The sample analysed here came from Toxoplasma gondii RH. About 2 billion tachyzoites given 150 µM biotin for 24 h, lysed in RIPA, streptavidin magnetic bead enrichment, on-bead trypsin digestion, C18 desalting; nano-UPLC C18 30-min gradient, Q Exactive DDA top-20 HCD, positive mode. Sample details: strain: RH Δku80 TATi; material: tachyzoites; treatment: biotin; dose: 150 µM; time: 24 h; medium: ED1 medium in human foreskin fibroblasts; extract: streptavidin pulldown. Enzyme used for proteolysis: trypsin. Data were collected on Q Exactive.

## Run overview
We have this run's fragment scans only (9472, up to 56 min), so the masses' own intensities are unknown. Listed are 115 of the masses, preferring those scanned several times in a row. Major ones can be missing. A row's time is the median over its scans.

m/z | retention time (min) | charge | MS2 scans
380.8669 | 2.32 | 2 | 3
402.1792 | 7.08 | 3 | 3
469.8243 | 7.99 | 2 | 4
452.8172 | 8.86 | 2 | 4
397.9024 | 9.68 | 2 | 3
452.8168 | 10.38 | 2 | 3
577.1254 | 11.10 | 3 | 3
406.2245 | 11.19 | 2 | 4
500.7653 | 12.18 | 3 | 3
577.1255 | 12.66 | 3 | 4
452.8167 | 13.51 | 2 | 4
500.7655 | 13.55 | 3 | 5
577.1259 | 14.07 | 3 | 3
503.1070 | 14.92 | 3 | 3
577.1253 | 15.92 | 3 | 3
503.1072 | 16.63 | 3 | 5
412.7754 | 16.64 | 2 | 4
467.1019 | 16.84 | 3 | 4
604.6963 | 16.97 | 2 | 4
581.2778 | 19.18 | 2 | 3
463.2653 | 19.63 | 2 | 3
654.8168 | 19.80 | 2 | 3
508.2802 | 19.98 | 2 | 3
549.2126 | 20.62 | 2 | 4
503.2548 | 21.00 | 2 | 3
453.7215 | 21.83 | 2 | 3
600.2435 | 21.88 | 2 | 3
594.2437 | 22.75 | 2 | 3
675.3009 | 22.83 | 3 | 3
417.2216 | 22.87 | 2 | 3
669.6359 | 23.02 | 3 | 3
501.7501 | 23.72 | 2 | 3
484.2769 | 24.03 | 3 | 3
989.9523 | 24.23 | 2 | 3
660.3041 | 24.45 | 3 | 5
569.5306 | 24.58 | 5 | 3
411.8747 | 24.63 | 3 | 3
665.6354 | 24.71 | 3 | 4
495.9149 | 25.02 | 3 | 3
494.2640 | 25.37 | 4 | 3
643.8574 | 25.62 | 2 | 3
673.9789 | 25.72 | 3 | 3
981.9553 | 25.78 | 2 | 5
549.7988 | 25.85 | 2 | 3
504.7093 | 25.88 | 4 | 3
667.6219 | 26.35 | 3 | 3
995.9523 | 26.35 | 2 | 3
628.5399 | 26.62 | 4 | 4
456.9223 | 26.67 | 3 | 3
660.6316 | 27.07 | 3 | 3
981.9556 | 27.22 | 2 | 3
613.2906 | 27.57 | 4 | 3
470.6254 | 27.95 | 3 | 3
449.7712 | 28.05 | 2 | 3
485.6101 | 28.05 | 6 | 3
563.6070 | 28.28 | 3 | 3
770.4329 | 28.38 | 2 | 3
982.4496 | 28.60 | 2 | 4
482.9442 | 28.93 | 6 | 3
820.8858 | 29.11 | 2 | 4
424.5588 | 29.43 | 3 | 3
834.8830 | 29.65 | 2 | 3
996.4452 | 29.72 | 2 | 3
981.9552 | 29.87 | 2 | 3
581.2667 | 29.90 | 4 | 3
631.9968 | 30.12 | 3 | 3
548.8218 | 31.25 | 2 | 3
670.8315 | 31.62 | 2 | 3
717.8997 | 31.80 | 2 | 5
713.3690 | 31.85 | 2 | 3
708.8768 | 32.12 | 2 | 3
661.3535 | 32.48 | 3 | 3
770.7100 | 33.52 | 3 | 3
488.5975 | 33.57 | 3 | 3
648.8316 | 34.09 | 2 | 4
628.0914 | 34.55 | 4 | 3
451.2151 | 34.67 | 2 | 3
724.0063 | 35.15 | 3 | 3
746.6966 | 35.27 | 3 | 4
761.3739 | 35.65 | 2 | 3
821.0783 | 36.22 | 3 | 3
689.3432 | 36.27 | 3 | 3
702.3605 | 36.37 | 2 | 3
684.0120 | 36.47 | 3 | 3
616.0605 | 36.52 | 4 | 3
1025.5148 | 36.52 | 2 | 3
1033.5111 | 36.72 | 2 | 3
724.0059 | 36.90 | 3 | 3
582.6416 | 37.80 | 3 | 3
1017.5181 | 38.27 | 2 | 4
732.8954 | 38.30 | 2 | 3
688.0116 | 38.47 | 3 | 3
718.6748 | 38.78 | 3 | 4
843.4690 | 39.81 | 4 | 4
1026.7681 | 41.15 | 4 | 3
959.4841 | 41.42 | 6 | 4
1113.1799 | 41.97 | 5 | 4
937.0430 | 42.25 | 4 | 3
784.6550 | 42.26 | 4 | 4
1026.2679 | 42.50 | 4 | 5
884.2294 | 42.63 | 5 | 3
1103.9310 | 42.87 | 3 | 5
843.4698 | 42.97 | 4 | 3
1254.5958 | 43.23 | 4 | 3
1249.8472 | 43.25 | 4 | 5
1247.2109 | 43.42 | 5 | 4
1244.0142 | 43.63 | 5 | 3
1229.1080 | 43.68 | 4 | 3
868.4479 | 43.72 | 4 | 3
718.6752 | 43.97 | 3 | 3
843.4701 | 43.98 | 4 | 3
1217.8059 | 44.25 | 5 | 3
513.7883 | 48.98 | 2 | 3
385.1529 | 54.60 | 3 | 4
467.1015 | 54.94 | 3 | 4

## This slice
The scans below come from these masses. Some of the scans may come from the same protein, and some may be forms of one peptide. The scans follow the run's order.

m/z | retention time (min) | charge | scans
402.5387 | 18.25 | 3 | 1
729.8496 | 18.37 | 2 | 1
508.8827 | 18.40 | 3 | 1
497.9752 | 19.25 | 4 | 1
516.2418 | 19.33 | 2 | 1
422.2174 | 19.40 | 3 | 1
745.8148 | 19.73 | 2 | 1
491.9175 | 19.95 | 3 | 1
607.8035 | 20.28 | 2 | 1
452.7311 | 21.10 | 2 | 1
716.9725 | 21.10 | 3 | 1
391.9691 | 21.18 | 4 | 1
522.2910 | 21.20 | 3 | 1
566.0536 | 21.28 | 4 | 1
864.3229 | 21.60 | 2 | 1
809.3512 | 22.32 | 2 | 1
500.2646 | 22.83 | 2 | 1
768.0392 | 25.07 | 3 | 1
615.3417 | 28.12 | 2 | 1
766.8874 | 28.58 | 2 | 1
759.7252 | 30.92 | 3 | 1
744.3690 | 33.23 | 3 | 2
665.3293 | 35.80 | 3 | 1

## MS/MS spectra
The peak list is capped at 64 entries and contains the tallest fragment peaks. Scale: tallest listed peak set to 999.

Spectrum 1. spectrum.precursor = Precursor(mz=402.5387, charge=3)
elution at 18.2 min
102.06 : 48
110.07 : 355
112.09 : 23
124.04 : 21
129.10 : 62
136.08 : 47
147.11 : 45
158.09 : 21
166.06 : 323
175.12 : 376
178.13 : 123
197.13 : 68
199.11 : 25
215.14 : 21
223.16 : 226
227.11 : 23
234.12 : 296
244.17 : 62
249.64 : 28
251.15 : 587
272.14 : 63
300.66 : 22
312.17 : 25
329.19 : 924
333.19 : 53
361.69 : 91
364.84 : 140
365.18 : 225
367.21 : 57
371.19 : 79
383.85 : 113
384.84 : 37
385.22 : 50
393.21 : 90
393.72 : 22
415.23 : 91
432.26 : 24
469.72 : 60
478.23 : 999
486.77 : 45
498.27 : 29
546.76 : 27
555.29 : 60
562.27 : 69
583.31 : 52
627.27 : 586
Peptide matches: {"LHPEERDPGR": "99%"}
Identified fragments: E immonium 102.06, H immonium 110.07, R-NH3 immonium 112.09, y1-NH3 158.09, y1 175.12, internal PE-CO 199.11, a2 223.16, internal PE 227.11, b2 251.15, internal RD 272.14, y5^2+ 300.66, y3-NH3 312.17, y3 329.19, y9^3+ 364.84, y6^2+ 365.18, y8-NH3^2+ 469.72, y8^2+ 478.23, y9^2+ 546.76, internal PEERD 627.27

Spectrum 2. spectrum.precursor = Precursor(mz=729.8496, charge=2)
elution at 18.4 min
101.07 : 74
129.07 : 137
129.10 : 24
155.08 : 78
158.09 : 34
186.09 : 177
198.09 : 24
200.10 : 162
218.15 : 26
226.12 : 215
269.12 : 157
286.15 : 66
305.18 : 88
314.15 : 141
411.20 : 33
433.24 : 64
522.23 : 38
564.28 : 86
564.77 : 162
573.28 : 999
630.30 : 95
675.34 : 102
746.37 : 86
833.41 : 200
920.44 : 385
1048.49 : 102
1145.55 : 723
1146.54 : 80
Peptide matches: {"GAANPQSSANQQSAK": "99%"}
Identified fragments: a2 101.07, b2 129.07, y1-H2O 129.10, internal AN-CO 158.09, internal AN 186.09, b3 200.10, y2 218.15, internal PQ 226.12, a4 286.15, y3 305.18, b4 314.15, b5 411.20, y4 433.24, b6-NH3 522.23, y11-H2O^2+ 564.28, y11-NH3^2+ 564.77, y11^2+ 573.28, y12^2+ 630.30, y6 675.34, y7 746.37, y8 833.41, y9 920.44, y10 1048.49, y11 1145.55

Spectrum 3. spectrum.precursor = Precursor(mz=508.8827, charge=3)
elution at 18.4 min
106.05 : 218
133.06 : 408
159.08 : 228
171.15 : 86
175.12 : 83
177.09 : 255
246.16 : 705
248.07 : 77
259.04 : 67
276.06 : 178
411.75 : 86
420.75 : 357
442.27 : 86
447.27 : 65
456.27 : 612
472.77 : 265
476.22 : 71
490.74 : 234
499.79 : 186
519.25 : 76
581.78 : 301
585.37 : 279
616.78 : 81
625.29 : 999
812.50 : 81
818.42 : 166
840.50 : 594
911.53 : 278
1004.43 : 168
Peptide matches: {"DC(cam)STQREETGDAR": "90%"}
Identified fragments: y1 175.12, y2 246.16, a2 248.07, b2 276.06, y5 519.25, y10^2+ 581.78, y11-NH3^2+ 616.78, y11^2+ 625.29

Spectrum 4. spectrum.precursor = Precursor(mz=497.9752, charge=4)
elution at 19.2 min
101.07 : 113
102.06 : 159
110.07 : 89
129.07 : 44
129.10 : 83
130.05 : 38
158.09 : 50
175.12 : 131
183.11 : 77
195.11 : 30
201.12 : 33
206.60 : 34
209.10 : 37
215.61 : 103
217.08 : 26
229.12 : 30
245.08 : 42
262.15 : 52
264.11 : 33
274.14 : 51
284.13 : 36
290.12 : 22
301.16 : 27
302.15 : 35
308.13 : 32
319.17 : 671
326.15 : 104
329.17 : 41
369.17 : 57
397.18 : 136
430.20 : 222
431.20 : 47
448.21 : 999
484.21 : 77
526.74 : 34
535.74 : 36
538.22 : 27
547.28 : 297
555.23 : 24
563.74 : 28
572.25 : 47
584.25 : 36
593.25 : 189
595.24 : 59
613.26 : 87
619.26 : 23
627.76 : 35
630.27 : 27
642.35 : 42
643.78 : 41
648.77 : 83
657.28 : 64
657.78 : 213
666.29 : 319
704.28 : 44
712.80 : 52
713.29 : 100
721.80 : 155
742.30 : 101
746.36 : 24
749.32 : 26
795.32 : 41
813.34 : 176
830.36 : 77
Peptide matches: {"STHASEEAKEDEQVEGSR": "99%"}
Identified fragments: Q immonium 101.07, E immonium 102.06, H immonium 110.07, y1-NH3 158.09, y1 175.12, internal VE-CO 201.12, internal HA 209.10, y4-H2O^2+ 215.61, internal SE 217.08, internal VE 229.12, internal ED 245.08, y2 262.15, y5^2+ 274.14, y3-H2O 301.16, y3-NH3 302.15, b3-H2O 308.13, y3 319.17, b3 326.15, y6-H2O^2+ 329.17, b4 397.18, y4-H2O 430.20, y4 448.21, b5 484.21, b10-H2O^2+ 526.74, b10^2+ 535.74, y5 547.28, b11-H2O^2+ 584.25, b11^2+ 593.25, b6-H2O 595.24, b6 613.26, b12-H2O^2+ 648.77, b12^2+ 657.78, b13-H2O^2+ 712.80, b13-NH3^2+ 713.29, b13^2+ 721.80, b7 742.30, b8-H2O 795.32, b8 813.34

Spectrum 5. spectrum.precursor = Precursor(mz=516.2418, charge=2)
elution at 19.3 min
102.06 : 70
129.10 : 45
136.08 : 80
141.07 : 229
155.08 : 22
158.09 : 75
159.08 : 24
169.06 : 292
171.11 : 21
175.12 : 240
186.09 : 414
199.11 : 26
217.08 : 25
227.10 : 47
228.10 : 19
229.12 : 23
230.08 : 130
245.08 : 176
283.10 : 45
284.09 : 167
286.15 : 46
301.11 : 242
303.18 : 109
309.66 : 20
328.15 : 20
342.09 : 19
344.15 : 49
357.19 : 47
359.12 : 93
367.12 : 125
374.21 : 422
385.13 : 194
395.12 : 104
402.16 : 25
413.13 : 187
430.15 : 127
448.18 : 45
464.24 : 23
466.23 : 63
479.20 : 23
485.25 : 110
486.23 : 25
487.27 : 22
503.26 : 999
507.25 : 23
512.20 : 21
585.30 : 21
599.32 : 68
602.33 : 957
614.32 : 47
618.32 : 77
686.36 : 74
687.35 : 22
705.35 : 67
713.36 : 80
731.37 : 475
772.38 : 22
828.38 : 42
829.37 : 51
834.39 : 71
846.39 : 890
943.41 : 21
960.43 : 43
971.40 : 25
Peptide matches: {"ANDEVEAQR": "99%"}
Identified fragments: E immonium 102.06, a2 158.09, b2-NH3 169.06, y1 175.12, b2 186.09, internal DE-CO 217.08, internal EV 229.12, internal ND 230.08, internal DE 245.08, b3-H2O 283.10, b3-NH3 284.09, y2-NH3 286.15, b3 301.11, y2 303.18, internal DEV 344.15, y3-NH3 357.19, internal NDE 359.12, y3 374.21, a4 402.16, b4-NH3 413.13, b4 430.15, y4-H2O 485.25, y4-NH3 486.23, y4 503.26, b5-NH3 512.20, y5-NH3 585.30, y5 602.33, y6-H2O 713.36, y6 731.37, y7-H2O 828.38, y7-NH3 829.37, y7 846.39, y8-NH3 943.41, y8 960.43

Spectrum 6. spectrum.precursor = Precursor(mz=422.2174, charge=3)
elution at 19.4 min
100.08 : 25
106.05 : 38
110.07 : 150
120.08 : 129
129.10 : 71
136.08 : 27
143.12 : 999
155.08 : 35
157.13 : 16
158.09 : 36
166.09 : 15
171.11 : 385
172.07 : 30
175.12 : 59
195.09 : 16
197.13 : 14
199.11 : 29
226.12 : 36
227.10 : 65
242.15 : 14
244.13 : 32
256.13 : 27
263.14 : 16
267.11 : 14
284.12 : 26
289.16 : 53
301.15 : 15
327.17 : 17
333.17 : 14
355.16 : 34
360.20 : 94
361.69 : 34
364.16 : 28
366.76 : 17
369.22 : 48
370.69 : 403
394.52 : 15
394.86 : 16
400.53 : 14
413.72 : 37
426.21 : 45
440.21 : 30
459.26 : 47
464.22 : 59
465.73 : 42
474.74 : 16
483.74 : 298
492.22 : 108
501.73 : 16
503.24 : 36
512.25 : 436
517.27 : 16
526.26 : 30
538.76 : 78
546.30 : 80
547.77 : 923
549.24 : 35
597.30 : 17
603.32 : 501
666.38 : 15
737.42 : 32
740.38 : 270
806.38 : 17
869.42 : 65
Peptide matches: {"AVAGPEHGSVAGGR": "99%"}
Identified fragments: H immonium 110.07, a2 143.12, internal GP 155.08, y1-NH3 158.09, b2 171.11, y1 175.12, internal HG 195.09, internal PE-CO 199.11, internal AGP 226.12, internal PE 227.10, b3 242.15, internal GSV 244.13, internal EH 267.11, internal GPE 284.12, y3 289.16, internal AGPE 355.16, y4 360.20, y8-H2O^2+ 361.69, internal PEH 364.16, y8^2+ 370.69, y9-H2O^2+ 426.21, y5 459.26, y10-H2O^2+ 474.74, y10^2+ 483.74, y11-H2O^2+ 503.24, y11^2+ 512.25, y12-H2O^2+ 538.76, y6 546.30, y12^2+ 547.77, y13^2+ 597.30, y7 603.32, y8 740.38, b9 806.38, y9 869.42

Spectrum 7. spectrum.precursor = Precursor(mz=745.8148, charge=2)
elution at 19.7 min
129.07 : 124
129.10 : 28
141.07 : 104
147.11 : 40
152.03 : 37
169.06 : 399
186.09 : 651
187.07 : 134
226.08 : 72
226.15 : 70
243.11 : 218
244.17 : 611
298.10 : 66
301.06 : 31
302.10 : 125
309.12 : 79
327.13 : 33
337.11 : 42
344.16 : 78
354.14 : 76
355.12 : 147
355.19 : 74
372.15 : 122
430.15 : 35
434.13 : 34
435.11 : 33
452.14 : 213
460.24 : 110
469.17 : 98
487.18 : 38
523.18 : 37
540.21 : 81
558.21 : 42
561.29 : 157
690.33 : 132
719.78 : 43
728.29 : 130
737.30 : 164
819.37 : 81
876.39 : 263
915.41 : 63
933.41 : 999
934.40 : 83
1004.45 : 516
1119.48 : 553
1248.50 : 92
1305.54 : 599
Peptide matches: {"GQGEDAGGEETSEPK": "99%"}
Identified fragments: internal AG 129.07, y1-H2O 129.10, y1 147.11, b2-NH3 169.06, b2 186.09, internal GE 187.07, b3-NH3 226.08, y2-H2O 226.15, b3 243.11, y2 244.17, internal GED 302.10, a4 344.16, b4-H2O 354.14, b4-NH3 355.12, y3-H2O 355.19, b4 372.15, internal QGED 430.15, y4 460.24, b5-H2O 469.17, b5 487.18, b6-H2O 540.21, b6 558.21, y5 561.29, y6 690.33, prec-NH3^2+ 737.30, y7 819.37, y8 876.39, y9-H2O 915.41, y9 933.41, y10 1004.45, y11 1119.48, y12 1248.50, y13 1305.54

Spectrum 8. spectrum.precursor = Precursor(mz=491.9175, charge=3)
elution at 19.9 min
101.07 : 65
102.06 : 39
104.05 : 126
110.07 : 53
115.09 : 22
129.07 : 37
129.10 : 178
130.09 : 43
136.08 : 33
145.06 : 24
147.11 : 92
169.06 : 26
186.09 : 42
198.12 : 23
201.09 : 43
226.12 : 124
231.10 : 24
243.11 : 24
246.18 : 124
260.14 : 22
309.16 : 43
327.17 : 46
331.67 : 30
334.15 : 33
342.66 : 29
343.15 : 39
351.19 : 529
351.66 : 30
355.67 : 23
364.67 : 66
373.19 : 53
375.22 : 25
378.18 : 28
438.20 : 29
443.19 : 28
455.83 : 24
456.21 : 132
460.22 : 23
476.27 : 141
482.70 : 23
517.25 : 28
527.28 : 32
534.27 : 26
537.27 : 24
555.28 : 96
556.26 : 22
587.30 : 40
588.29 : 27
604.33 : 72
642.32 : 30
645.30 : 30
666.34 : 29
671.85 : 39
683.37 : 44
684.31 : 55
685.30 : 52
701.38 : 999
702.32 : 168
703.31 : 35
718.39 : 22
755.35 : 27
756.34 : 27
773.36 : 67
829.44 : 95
Peptide matches: {"MKAEGQGAPQTEVK": "99%"}
Identified fragments: Q immonium 101.07, E immonium 102.06, M immonium 104.05, internal GA 129.07, y1-H2O 129.10, y1-NH3 130.09, y1 147.11, internal GQ 186.09, internal PQ-CO 198.12, internal AE 201.09, internal PQ 226.12, internal TE 231.10, internal GQG 243.11, y2 246.18, b2 260.14, internal PQT-H2O 309.16, internal PQT 327.17, b7-H2O^2+ 342.66, b7-NH3^2+ 343.15, y6^2+ 351.19, b7^2+ 351.66, y3 375.22, b8-H2O^2+ 378.18, internal PQTE 456.21, b4 460.22, y4 476.27, b5 517.25, internal PQTEV 555.28, y5-NH3 587.30, y5 604.33, b6 645.30, y13^2+ 671.85, y6-H2O 683.37, b7-H2O 684.31, b7-NH3 685.30, y6 701.38, b7 702.32, b8-H2O 755.35, b8-NH3 756.34, b8 773.36, y8 829.44

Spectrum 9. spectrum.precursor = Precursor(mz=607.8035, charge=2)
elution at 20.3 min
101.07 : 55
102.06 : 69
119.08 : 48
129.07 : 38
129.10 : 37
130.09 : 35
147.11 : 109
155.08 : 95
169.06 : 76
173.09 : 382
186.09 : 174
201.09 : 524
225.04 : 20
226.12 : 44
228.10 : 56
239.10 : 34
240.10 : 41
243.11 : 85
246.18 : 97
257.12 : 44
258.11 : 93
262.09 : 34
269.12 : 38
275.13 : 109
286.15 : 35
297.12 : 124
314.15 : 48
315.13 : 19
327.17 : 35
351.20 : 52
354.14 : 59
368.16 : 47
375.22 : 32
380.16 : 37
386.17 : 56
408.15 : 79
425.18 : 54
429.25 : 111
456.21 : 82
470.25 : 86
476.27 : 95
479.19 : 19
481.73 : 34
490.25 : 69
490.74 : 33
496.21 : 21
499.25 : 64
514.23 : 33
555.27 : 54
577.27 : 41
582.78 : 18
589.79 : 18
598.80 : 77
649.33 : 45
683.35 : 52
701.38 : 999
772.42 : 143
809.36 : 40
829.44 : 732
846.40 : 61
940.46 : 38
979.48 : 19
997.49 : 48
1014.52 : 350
Relative to scan 8, this peptide measures about 259.14 Da lighter. The peaks in common include that scan's y1, y2, y3, y4, y6, y6^2+ and y8. Shifted by that mass: that scan's b4 to 201.09 (b2 here), b5 to 258.11 (b3 here), b6 to 386.17 (b4 here), b8 to 514.23 (b6 here).
Peptide matches: {"AEGQGAPQTEVK": "99%"}
Identified fragments: Q immonium 101.07, E immonium 102.06, internal GA 129.07, y1-H2O 129.10, y1-NH3 130.09, y1 147.11, a2 173.09, internal GQ 186.09, b2 201.09, internal PQ 226.12, b3-H2O 240.10, internal GQG 243.11, y2 246.18, internal QGA 257.12, b3 258.11, internal EGQ-H2O 297.12, internal GQGA 314.15, internal EGQ 315.13, internal PQT 327.17, y6^2+ 351.20, b4-H2O 368.16, y3 375.22, b4 386.17, b5-H2O 425.18, internal PQTE 456.21, y9-H2O^2+ 470.25, y4 476.27, b6-H2O 496.21, y10-NH3^2+ 499.25, b6 514.23, prec-H2O^2+ 598.80, y6 701.38, y7 772.42, y8 829.44, y10-NH3 997.49, y10 1014.52

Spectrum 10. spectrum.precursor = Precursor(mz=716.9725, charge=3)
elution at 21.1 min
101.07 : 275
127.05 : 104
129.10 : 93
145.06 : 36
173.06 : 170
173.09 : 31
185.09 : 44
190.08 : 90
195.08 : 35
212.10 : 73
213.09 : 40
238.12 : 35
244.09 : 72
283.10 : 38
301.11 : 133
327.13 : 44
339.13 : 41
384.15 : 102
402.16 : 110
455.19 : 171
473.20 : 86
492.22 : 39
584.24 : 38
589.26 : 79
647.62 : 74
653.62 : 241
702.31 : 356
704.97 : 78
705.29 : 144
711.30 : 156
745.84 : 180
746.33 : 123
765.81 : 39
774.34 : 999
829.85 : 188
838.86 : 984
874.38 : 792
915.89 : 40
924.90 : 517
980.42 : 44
Peptide matches: {"GDQTAEGSPEAAREEEC(cam)GQK": "90%"}
Identified fragments: Q immonium 101.07, y1-H2O 129.10, a2 145.06, b2 173.06, internal TA 173.09, internal SP 185.09, internal DQ 244.09, b3-H2O 283.10, b3 301.11, b4-H2O 384.15, b4 402.16, b5-H2O 455.19, b5 473.20, y4 492.22, b6-H2O 584.24, y10^2+ 589.26, y12^2+ 702.31, prec-NH3^3+ 711.30, y13^2+ 745.84, y14^2+ 774.34, y15-H2O^2+ 829.85, y15^2+ 838.86, y16^2+ 874.38, y17-H2O^2+ 915.89, y17^2+ 924.90, y18-NH3^2+ 980.42

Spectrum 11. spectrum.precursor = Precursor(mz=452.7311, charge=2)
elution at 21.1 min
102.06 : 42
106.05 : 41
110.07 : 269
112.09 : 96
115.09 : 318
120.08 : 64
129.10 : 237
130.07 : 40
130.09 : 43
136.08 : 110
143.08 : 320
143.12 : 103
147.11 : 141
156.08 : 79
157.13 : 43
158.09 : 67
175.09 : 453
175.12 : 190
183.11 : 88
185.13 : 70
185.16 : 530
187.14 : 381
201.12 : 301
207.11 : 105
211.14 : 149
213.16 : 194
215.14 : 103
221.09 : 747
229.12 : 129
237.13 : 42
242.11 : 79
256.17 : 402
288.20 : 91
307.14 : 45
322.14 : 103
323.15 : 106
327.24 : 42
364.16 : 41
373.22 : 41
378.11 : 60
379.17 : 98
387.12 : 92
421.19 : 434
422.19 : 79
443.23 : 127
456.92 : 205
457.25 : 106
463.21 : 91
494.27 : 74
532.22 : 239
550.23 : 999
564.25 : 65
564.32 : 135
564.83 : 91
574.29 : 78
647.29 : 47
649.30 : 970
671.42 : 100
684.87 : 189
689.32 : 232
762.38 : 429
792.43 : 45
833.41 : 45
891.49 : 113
Peptide matches: {"AALVEGGC(cam)K": "99%"}
Identified fragments: E immonium 102.06, a2 115.09, y1-H2O 129.10, y1-NH3 130.09, b2 143.08, y1 147.11, b3 256.17, y2 307.14, y3 364.16, y4 421.19, y5-H2O 532.22, y5 550.23, y6 649.30, y7 762.38

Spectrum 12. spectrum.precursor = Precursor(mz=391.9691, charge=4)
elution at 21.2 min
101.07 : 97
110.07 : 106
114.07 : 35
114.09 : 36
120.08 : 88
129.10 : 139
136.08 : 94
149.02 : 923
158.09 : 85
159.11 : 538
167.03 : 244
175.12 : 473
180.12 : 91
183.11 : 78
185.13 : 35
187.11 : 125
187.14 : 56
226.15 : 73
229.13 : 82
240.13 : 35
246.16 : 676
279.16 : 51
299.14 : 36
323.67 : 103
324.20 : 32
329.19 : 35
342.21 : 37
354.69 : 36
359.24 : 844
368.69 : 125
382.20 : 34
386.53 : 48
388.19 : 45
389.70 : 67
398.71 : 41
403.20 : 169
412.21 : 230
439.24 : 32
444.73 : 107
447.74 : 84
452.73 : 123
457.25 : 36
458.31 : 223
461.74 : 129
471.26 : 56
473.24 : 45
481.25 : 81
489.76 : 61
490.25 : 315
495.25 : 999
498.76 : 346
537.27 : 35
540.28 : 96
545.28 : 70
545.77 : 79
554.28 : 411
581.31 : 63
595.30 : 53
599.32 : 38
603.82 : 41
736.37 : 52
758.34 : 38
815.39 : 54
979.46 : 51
Peptide matches: {"KPSSAAGHSVGQVLAR": "99%"}
Identified fragments: Q immonium 101.07, H immonium 110.07, y1-NH3 158.09, internal SV-CO 159.11, y1 175.12, y3^2+ 180.12, internal LA 185.13, internal SV 187.11, b2 226.15, y2-NH3 229.13, y2 246.16, y3-NH3 342.21, y3 359.24, b8^2+ 368.69, b9-H2O^2+ 403.20, b9^2+ 412.21, b10-H2O^2+ 452.73, y4 458.31, b10^2+ 461.74, b5 471.26, b11-H2O^2+ 481.25, b11^2+ 490.25, b12-H2O^2+ 545.28, b12-NH3^2+ 545.77, b12^2+ 554.28, b7-H2O 581.31, b13-NH3^2+ 595.30, b7 599.32, b13^2+ 603.82, b8 736.37

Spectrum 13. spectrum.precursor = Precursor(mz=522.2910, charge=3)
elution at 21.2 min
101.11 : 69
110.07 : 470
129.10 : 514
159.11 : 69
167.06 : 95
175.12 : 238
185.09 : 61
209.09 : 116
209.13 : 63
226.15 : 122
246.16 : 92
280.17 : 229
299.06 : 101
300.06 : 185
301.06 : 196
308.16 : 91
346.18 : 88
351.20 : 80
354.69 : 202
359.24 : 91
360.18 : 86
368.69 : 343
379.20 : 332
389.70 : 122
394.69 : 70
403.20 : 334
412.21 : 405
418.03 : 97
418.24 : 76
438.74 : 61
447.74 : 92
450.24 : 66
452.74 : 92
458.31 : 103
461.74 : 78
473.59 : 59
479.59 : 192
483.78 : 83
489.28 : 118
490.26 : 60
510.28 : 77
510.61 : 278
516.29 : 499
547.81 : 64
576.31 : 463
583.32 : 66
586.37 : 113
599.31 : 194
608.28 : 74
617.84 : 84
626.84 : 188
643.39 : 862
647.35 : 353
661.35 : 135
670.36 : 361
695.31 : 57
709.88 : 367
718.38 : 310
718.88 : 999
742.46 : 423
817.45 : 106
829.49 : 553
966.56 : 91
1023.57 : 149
Same neutral mass as scan 12, at another charge and at about the same time. The peaks in common include that scan's b7, b8^2+, b9^2+, b10^2+, y1, y2, y3 and y4.
Peptide matches: {"KPSSAAGHSVGQVLAR": "99%"}
Identified fragments: a1 101.11, H immonium 110.07, y1 175.12, internal PS 185.09, b2-NH3 209.13, b2 226.15, y2 246.16, y3 359.24, b8-NH3^2+ 360.18, b8^2+ 368.69, b9-H2O^2+ 403.20, b9^2+ 412.21, b10-H2O^2+ 452.74, y4 458.31, b10^2+ 461.74, y15^3+ 479.59, y9^2+ 483.78, prec-H2O^3+ 516.29, y11^2+ 547.81, y12^2+ 583.32, y5 586.37, b7 599.31, y13-H2O^2+ 617.84, y13^2+ 626.84, y6 643.39, y14-H2O^2+ 661.35, y14^2+ 670.36, y15-H2O^2+ 709.88, y15^2+ 718.88, y7 742.46, y8 829.49, y10 1023.57

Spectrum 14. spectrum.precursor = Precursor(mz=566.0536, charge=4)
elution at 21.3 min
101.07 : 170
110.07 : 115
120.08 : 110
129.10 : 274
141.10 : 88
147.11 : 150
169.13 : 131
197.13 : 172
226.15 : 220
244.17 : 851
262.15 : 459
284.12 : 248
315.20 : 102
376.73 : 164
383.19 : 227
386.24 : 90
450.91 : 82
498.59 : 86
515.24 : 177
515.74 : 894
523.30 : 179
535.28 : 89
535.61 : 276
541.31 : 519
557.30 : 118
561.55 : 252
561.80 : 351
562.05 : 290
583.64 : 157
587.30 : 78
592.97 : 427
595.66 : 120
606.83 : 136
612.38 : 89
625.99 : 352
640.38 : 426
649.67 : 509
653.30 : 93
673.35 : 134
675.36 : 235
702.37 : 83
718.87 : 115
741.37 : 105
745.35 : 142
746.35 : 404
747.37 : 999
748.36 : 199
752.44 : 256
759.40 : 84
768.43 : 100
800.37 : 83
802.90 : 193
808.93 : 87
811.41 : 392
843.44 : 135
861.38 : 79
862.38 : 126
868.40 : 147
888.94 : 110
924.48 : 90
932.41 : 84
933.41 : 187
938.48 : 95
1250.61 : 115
Peptide matches: {"RPVSTVQGSHSRPAGVC(cam)VAAPK": "99%"}
Identified fragments: Q immonium 101.07, H immonium 110.07, y1-H2O 129.10, y1 147.11, internal PV-CO 169.13, internal PV 197.13, y2-H2O 226.15, y2 244.17, b5-H2O^2+ 262.15, y3 315.20, y4 386.24, y15^3+ 498.59, b5-H2O 523.30, b5 541.31, prec-H2O^4+ 561.55, prec-NH3^4+ 561.80, prec-NH3^4+ 13C 562.05, b17^3+ 592.97, y12^2+ 606.83, a6 612.38, b18^3+ 625.99, b6 640.38, b19^3+ 649.67, b20^3+ 673.35, y13^2+ 675.36, y21^3+ 702.37, y14^2+ 718.87, b15^2+ 759.40, b7 768.43, y16-NH3^2+ 802.90, b16^2+ 808.93, y16^2+ 811.41, b17^2+ 888.94, b18^2+ 938.48

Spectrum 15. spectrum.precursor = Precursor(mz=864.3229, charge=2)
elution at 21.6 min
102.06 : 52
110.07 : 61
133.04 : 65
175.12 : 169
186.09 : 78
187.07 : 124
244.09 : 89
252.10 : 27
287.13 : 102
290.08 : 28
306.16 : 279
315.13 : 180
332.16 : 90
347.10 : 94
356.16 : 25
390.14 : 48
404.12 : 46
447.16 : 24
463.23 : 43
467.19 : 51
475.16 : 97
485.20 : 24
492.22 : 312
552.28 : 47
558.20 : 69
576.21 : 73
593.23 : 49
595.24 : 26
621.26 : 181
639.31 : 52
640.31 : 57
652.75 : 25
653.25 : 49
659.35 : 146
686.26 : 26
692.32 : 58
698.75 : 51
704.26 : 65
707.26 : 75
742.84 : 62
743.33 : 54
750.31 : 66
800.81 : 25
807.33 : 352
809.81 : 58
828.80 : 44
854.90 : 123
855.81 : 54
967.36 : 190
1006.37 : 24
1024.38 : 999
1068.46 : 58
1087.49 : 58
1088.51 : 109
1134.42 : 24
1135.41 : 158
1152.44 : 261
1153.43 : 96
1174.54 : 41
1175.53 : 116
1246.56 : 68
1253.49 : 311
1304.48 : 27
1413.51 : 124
Peptide matches: {"AGGEC(cam)TQGC(cam)GEEGEMR": "99%"}
Identified fragments: E immonium 102.06, C(cam) immonium 133.04, y1 175.12, b3 186.09, internal GE 187.07, internal GGE 244.09, a4 287.13, internal EC(cam) 290.08, y2 306.16, b4 315.13, internal GEC(cam) 347.10, internal C(cam)TQ 390.14, internal GGEC(cam) 404.12, a5 447.16, b5 475.16, y4 492.22, b6-H2O 558.20, b6 576.21, y5 621.26, b7-H2O 686.26, y12-NH3^2+ 698.75, b7 704.26, y12^2+ 707.26, y6 750.31, y7 807.33, y15^2+ 828.80, prec-NH3^2+ 855.81, y8 967.36, y9-H2O 1006.37, y9 1024.38, y10-H2O 1134.42, y10-NH3 1135.41, y10 1152.44, y11 1253.49, y12 1413.51

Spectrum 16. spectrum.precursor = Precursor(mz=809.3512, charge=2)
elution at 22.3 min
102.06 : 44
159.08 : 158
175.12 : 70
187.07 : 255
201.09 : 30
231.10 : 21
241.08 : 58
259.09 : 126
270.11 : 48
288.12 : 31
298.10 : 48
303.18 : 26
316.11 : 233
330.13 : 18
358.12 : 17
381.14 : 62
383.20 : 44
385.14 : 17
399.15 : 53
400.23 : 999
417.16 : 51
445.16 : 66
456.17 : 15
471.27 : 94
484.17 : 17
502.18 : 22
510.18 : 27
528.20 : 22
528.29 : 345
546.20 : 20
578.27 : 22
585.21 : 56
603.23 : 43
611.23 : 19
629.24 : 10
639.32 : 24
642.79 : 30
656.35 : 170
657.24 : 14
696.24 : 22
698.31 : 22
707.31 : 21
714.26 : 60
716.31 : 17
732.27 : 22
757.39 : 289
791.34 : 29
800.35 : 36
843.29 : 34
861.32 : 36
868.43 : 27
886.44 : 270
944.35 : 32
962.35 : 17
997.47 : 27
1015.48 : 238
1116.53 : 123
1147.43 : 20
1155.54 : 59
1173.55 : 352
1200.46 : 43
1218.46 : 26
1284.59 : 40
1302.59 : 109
Peptide matches: {"DAEEGTEETQGAPGAR": "99%"}
Identified fragments: E immonium 102.06, a2 159.08, y1 175.12, b2 187.07, internal AE 201.09, internal TE 231.10, internal EE-H2O 241.08, internal EE 259.09, a3 288.12, b3-H2O 298.10, y3 303.18, b3 316.11, internal AEE 330.13, y4-NH3 383.20, y4 400.23, a4 417.16, b4 445.16, y5 471.27, b5-H2O 484.17, b5 502.18, y6 528.29, y12-H2O^2+ 578.27, b6-H2O 585.21, b6 603.23, y7-NH3 639.32, y13-H2O^2+ 642.79, y7 656.35, y14-H2O^2+ 707.31, b7-H2O 714.26, y14^2+ 716.31, b7 732.27, y8 757.39, prec-H2O^2+ 800.35, b8-H2O 843.29, b8 861.32, y9-H2O 868.43, y9 886.44, b9-H2O 944.35, b9 962.35, y10-H2O 997.47, y10 1015.48, y11 1116.53, y12-H2O 1155.54, y12 1173.55, b12-H2O 1200.46, y13 1302.59

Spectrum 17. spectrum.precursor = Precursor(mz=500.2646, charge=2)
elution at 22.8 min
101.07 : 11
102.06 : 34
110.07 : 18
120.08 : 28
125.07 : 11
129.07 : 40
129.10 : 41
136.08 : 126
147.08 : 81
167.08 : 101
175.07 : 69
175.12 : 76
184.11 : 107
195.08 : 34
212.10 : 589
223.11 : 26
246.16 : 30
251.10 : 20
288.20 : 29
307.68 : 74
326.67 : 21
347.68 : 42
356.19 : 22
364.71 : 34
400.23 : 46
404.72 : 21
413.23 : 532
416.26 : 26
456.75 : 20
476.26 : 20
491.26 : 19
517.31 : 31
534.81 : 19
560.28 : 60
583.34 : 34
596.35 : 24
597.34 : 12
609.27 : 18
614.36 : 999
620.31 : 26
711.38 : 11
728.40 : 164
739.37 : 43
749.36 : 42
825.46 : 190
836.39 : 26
Peptide matches: {"SSPNPTQLR": "99%"}
Identified fragments: Q immonium 101.07, a2 147.08, b2 175.07, y1 175.12, internal PN-CO 184.11, internal PN 212.10, y2 288.20, y5^2+ 307.68, y6-NH3^2+ 356.19, y6^2+ 364.71, y7-NH3^2+ 404.72, y7^2+ 413.23, y3 416.26, y8^2+ 456.75, prec-H2O^2+ 491.26, y4 517.31, y5-H2O 596.35, y5 614.36, y6-NH3 711.38, y6 728.40, y7 825.46

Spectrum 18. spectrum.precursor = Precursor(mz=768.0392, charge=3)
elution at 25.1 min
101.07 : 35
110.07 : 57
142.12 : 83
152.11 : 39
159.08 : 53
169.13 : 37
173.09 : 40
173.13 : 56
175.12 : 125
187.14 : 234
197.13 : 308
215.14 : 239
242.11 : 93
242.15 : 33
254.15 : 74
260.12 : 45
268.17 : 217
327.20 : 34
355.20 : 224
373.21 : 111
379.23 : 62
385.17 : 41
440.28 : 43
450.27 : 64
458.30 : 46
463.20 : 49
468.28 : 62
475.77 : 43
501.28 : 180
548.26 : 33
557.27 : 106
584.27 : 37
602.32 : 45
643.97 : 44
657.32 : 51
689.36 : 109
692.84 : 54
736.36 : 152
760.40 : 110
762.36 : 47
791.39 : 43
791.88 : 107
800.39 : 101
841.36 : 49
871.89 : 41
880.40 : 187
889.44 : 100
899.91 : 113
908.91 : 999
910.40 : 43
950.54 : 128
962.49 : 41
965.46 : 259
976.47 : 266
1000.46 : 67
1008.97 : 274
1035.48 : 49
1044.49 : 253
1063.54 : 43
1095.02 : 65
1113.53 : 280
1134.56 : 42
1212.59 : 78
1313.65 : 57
Peptide matches: {"LTASLGC(cam)QSATVHSEASTPTQR": "99%"}
Identified fragments: Q immonium 101.07, H immonium 110.07, internal AS 159.08, internal TA 173.09, y1 175.12, a2 187.14, b2-H2O 197.13, b2 215.14, internal TAS-H2O 242.11, internal TAS 260.12, b3-H2O 268.17, b4-H2O 355.20, b4 373.21, b5-H2O 468.28, y4 501.28, y10-H2O^2+ 548.26, y10^2+ 557.27, y5 602.32, y12^2+ 657.32, y6 689.36, y13^2+ 692.84, y14^2+ 736.36, y7 760.40, prec-NH3^3+ 762.36, y15-H2O^2+ 791.39, y15-NH3^2+ 791.88, y15^2+ 800.39, y16-NH3^2+ 871.89, y16^2+ 880.40, y8 889.44, y17-H2O^2+ 899.91, y17^2+ 908.91, y18^2+ 965.46, y9 976.47, y19^2+ 1008.97, y20-H2O^2+ 1035.48, y20^2+ 1044.49, y21^2+ 1095.02, y10 1113.53, y11 1212.59, y12 1313.65

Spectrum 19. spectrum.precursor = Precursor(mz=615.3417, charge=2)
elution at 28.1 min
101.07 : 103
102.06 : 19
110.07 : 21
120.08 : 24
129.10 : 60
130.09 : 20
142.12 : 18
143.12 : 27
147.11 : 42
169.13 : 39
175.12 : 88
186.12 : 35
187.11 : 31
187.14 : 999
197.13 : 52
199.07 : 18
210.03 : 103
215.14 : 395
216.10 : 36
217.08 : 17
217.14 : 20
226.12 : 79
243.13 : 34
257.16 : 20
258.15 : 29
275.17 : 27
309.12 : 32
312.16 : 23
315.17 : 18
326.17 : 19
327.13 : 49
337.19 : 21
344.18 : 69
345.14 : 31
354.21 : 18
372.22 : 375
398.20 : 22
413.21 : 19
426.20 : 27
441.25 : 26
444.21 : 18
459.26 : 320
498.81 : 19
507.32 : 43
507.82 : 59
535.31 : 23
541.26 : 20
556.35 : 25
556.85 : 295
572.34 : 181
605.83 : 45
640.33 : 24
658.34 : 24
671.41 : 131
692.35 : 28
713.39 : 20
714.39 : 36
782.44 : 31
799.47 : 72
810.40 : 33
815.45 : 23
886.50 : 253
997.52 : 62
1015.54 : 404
Peptide matches: {"TLESQVLSPQK": "99%"}
Identified fragments: Q immonium 101.07, E immonium 102.06, y1-H2O 129.10, y1-NH3 130.09, y1 147.11, a2 187.14, b2-H2O 197.13, internal ES-H2O 199.07, b2 215.14, internal SQ 216.10, internal ES 217.08, internal PQ 226.12, internal LE 243.13, y2-H2O 257.16, y2-NH3 258.15, y2 275.17, internal SQV 315.17, b3-H2O 326.17, internal ESQ-H2O 327.13, b3 344.18, internal ESQ 345.14, y3-H2O 354.21, y3 372.22, b4-H2O 413.21, y4-H2O 441.25, internal ESQV 444.21, y4 459.26, b5-H2O 541.26, y5 572.34, b6-H2O 640.33, b6 658.34, y6 671.41, y7-NH3 782.44, y7 799.47, y8 886.50, y9 1015.54

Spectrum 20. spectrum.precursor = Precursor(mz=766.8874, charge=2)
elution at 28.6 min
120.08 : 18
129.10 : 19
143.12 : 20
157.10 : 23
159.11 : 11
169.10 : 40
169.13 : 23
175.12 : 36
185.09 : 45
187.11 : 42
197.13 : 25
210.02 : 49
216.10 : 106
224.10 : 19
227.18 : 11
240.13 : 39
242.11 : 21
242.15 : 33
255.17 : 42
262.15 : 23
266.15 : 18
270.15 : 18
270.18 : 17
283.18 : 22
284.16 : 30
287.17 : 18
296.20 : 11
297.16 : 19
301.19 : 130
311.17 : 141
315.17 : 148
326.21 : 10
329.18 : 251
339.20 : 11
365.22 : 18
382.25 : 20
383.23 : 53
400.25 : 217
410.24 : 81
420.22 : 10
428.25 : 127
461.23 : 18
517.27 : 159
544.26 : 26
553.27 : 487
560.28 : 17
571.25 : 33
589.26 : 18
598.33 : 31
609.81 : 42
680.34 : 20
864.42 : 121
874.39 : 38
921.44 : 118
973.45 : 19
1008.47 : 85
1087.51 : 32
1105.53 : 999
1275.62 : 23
Peptide matches: {"VSAGLPSGPSYPSASR": "99%"}
Identified fragments: internal PS-CO 157.10, a2 159.11, b2-H2O 169.10, y1 175.12, internal PS 185.09, b2 187.11, internal SAG 216.10, internal PSG-H2O 224.10, b3-H2O 240.13, internal PSG 242.11, internal AGL 242.15, y2 262.15, a4 287.17, b4-H2O 297.16, b4 315.17, internal SAGL 329.18, internal AGLP 339.20, a5 400.25, b5-H2O 410.24, y4 420.22, b5 428.25, y9^2+ 461.23, y5 517.27, y11-H2O^2+ 544.26, y11^2+ 553.27, internal PSGPSY 589.26, y12^2+ 609.81, y6 680.34, y8 864.42, y9 921.44, y10 1008.47, y11-H2O 1087.51, y11 1105.53, y13 1275.62

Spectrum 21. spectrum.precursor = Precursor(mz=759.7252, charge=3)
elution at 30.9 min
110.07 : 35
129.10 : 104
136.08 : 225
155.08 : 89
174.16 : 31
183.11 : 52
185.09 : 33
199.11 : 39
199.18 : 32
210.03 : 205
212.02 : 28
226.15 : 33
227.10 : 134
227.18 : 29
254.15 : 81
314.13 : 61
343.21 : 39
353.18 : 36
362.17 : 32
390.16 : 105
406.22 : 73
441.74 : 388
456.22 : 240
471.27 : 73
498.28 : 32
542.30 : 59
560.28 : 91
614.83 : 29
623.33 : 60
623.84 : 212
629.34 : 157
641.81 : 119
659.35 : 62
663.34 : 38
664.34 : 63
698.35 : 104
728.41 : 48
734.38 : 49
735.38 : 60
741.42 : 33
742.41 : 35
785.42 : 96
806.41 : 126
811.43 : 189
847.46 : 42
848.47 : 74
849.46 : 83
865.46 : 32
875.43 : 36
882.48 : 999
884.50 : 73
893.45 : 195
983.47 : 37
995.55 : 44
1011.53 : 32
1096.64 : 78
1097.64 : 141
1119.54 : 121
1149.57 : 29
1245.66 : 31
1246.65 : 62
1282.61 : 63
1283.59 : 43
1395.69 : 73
Peptide matches: {"RPSDPPGVSPEYLPGVSAGAAPR": "99%"}
Identified fragments: Y immonium 136.08, internal PG 155.08, internal PS 185.09, internal PE-CO 199.11, internal PE 227.10, internal PGV 254.15, internal SPE 314.13, y3 343.21, internal PEY 390.16, y10^2+ 441.74, b4 456.22, y5 471.27, y11^2+ 498.28, y6 542.30, b11^2+ 560.28, y7 629.34, b12^2+ 641.81, b13^2+ 698.35, y8 728.41, y9 785.42, b8 806.41, y10-NH3 865.46, b9-H2O 875.43, y10 882.48, b9 893.45, y11 995.55, b11 1119.54, b12 1282.61, b13 1395.69

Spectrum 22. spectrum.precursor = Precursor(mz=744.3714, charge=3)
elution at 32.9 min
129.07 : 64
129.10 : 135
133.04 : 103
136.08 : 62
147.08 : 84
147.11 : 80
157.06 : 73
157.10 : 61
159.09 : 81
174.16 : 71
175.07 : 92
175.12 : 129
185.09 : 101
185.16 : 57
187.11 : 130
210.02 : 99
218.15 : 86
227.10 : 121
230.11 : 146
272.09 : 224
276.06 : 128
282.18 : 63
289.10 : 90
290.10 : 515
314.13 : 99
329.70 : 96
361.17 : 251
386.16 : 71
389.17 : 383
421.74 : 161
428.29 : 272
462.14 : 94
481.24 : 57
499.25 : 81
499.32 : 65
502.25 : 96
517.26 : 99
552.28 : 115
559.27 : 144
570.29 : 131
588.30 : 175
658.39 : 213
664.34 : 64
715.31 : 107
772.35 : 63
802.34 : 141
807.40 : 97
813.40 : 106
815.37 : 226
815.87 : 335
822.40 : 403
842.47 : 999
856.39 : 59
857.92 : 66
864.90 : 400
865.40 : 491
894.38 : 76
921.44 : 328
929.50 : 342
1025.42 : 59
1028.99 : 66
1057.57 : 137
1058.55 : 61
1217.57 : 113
Peptide matches: {"SSTQLAPESLC(cam)QSPSPSSLVR": "90%"}
Identified fragments: C(cam) immonium 133.04, a2 147.08, b2-H2O 157.06, b2 175.07, y1 175.12, internal LAP 282.18, internal PES 314.13, y6^2+ 329.70, b4-H2O 386.16, y8^2+ 421.74, b5-H2O 499.25, b5 517.26, b6-H2O 570.29, b6 588.30, y6 658.39, internal PESLC(cam)Q 715.31, y15-H2O^2+ 813.40, y15^2+ 822.40, y8 842.47, y16^2+ 857.92, y9 929.50, y10 1057.57

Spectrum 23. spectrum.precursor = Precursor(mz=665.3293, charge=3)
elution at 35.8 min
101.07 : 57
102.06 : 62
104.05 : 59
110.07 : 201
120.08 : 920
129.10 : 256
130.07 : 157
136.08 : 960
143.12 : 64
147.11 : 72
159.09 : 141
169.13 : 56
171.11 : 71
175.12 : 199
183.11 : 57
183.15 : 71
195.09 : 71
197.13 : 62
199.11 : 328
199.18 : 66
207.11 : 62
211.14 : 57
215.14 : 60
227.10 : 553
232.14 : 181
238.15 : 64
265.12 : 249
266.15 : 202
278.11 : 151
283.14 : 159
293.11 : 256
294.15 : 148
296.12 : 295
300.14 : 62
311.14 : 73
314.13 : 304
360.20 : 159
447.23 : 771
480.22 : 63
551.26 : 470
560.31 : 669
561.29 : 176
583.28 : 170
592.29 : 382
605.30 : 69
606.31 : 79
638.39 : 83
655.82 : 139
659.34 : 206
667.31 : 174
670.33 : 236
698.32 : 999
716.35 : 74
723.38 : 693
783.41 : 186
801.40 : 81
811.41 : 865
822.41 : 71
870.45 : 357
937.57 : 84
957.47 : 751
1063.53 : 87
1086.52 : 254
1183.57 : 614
Peptide matches: {"GHVDAAFLPESFYLSQGR": "99%"}
Identified fragments: Q immonium 101.07, E immonium 102.06, H immonium 110.07, F immonium 120.08, Y immonium 136.08, y1 175.12, internal LP-CO 183.15, b2 195.09, internal PE-CO 199.11, internal LP 211.14, internal PE 227.10, y2 232.14, internal FY-CO 283.14, b3 294.15, internal PES-H2O 296.12, internal FY 311.14, internal PES 314.13, y3 360.20, y4 447.23, b5 480.22, b6 551.26, y5 560.31, y10-H2O^2+ 583.28, y10^2+ 592.29, a7 670.33, b7 698.32, y6 723.38, a8 783.41, b8 811.41, y7 870.45, y8 957.47, y9 1086.52, y10 1183.57

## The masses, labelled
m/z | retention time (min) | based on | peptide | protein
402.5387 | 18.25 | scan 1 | LHPEERDPGR | NLI interacting factor family phosphatase (A0A7J6K769)
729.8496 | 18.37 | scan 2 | GAANPQSSANQQSAK | NLI interacting factor family phosphatase (A0A7J6K769)
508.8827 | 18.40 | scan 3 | DC(cam)STQREETGDAR | NLI interacting factor family phosphatase (A0A7J6K769)
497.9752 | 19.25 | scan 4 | STHASEEAKEDEQVEGSR | NLI interacting factor family phosphatase (A0A7J6K769)
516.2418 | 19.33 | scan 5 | ANDEVEAQR | NLI interacting factor family phosphatase (A0A7J6K769)
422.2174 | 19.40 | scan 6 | AVAGPEHGSVAGGR | NLI interacting factor family phosphatase (A0A7J6K769)
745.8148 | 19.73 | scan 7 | GQGEDAGGEETSEPK | NLI interacting factor family phosphatase (A0A7J6K769)
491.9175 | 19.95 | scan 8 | MKAEGQGAPQTEVK | NLI interacting factor family phosphatase (A0A7J6K769)
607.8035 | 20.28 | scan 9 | AEGQGAPQTEVK | NLI interacting factor family phosphatase (A0A7J6K769)
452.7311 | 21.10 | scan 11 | AALVEGGC(cam)K | NLI interacting factor family phosphatase (A0A7J6K769)
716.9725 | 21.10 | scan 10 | GDQTAEGSPEAAREEEC(cam)GQK | NLI interacting factor family phosphatase (A0A7J6K769)
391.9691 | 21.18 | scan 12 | KPSSAAGHSVGQVLAR | NLI interacting factor family phosphatase (A0A7J6K769)
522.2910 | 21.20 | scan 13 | KPSSAAGHSVGQVLAR | NLI interacting factor family phosphatase (A0A7J6K769)
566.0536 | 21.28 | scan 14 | RPVSTVQGSHSRPAGVC(cam)VAAPK | NLI interacting factor family phosphatase (A0A7J6K769)
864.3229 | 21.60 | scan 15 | AGGEC(cam)TQGC(cam)GEEGEMR | NLI interacting factor family phosphatase (A0A7J6K769)
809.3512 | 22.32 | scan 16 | DAEEGTEETQGAPGAR | NLI interacting factor family phosphatase (A0A7J6K769)
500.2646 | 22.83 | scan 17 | SSPNPTQLR | NLI interacting factor family phosphatase (A0A7J6K769)
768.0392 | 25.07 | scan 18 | LTASLGC(cam)QSATVHSEASTPTQR | NLI interacting factor family phosphatase (A0A7J6K769)
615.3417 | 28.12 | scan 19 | TLESQVLSPQK | NLI interacting factor family phosphatase (A0A7J6K769)
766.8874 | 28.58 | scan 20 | VSAGLPSGPSYPSASR | NLI interacting factor family phosphatase (A0A7J6K769)
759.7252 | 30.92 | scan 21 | RPSDPPGVSPEYLPGVSAGAAPR | NLI interacting factor family phosphatase (A0A7J6K769)
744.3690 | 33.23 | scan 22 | SSTQLAPESLC(cam)QSPSPSSLVR | NLI interacting factor family phosphatase (A0A7J6K769)
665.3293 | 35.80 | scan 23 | GHVDAAFLPESFYLSQGR | NLI interacting factor family phosphatase (A0A7J6K769)

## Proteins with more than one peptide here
- Scans 1, 2, 3, 4, 5, 6, 7, 8, 9, 10, 11, 12, 13, 14, 15, 16, 17, 18, 19, 20, 21, 22 and 23: 22 peptides of NLI interacting factor family phosphatase (TGRH88_036460, A0A7J6K769). These scans cover residues 151-173, 272-291, 805-834, 836-848, 878-892, 899-943, 1043-1068, 1203-1218, 1319-1339, 1355-1363, 1386-1416, 1431-1439, 1445-1458, 1481-1502, 1537-1547 and 1553-1574 of its 2253 residues.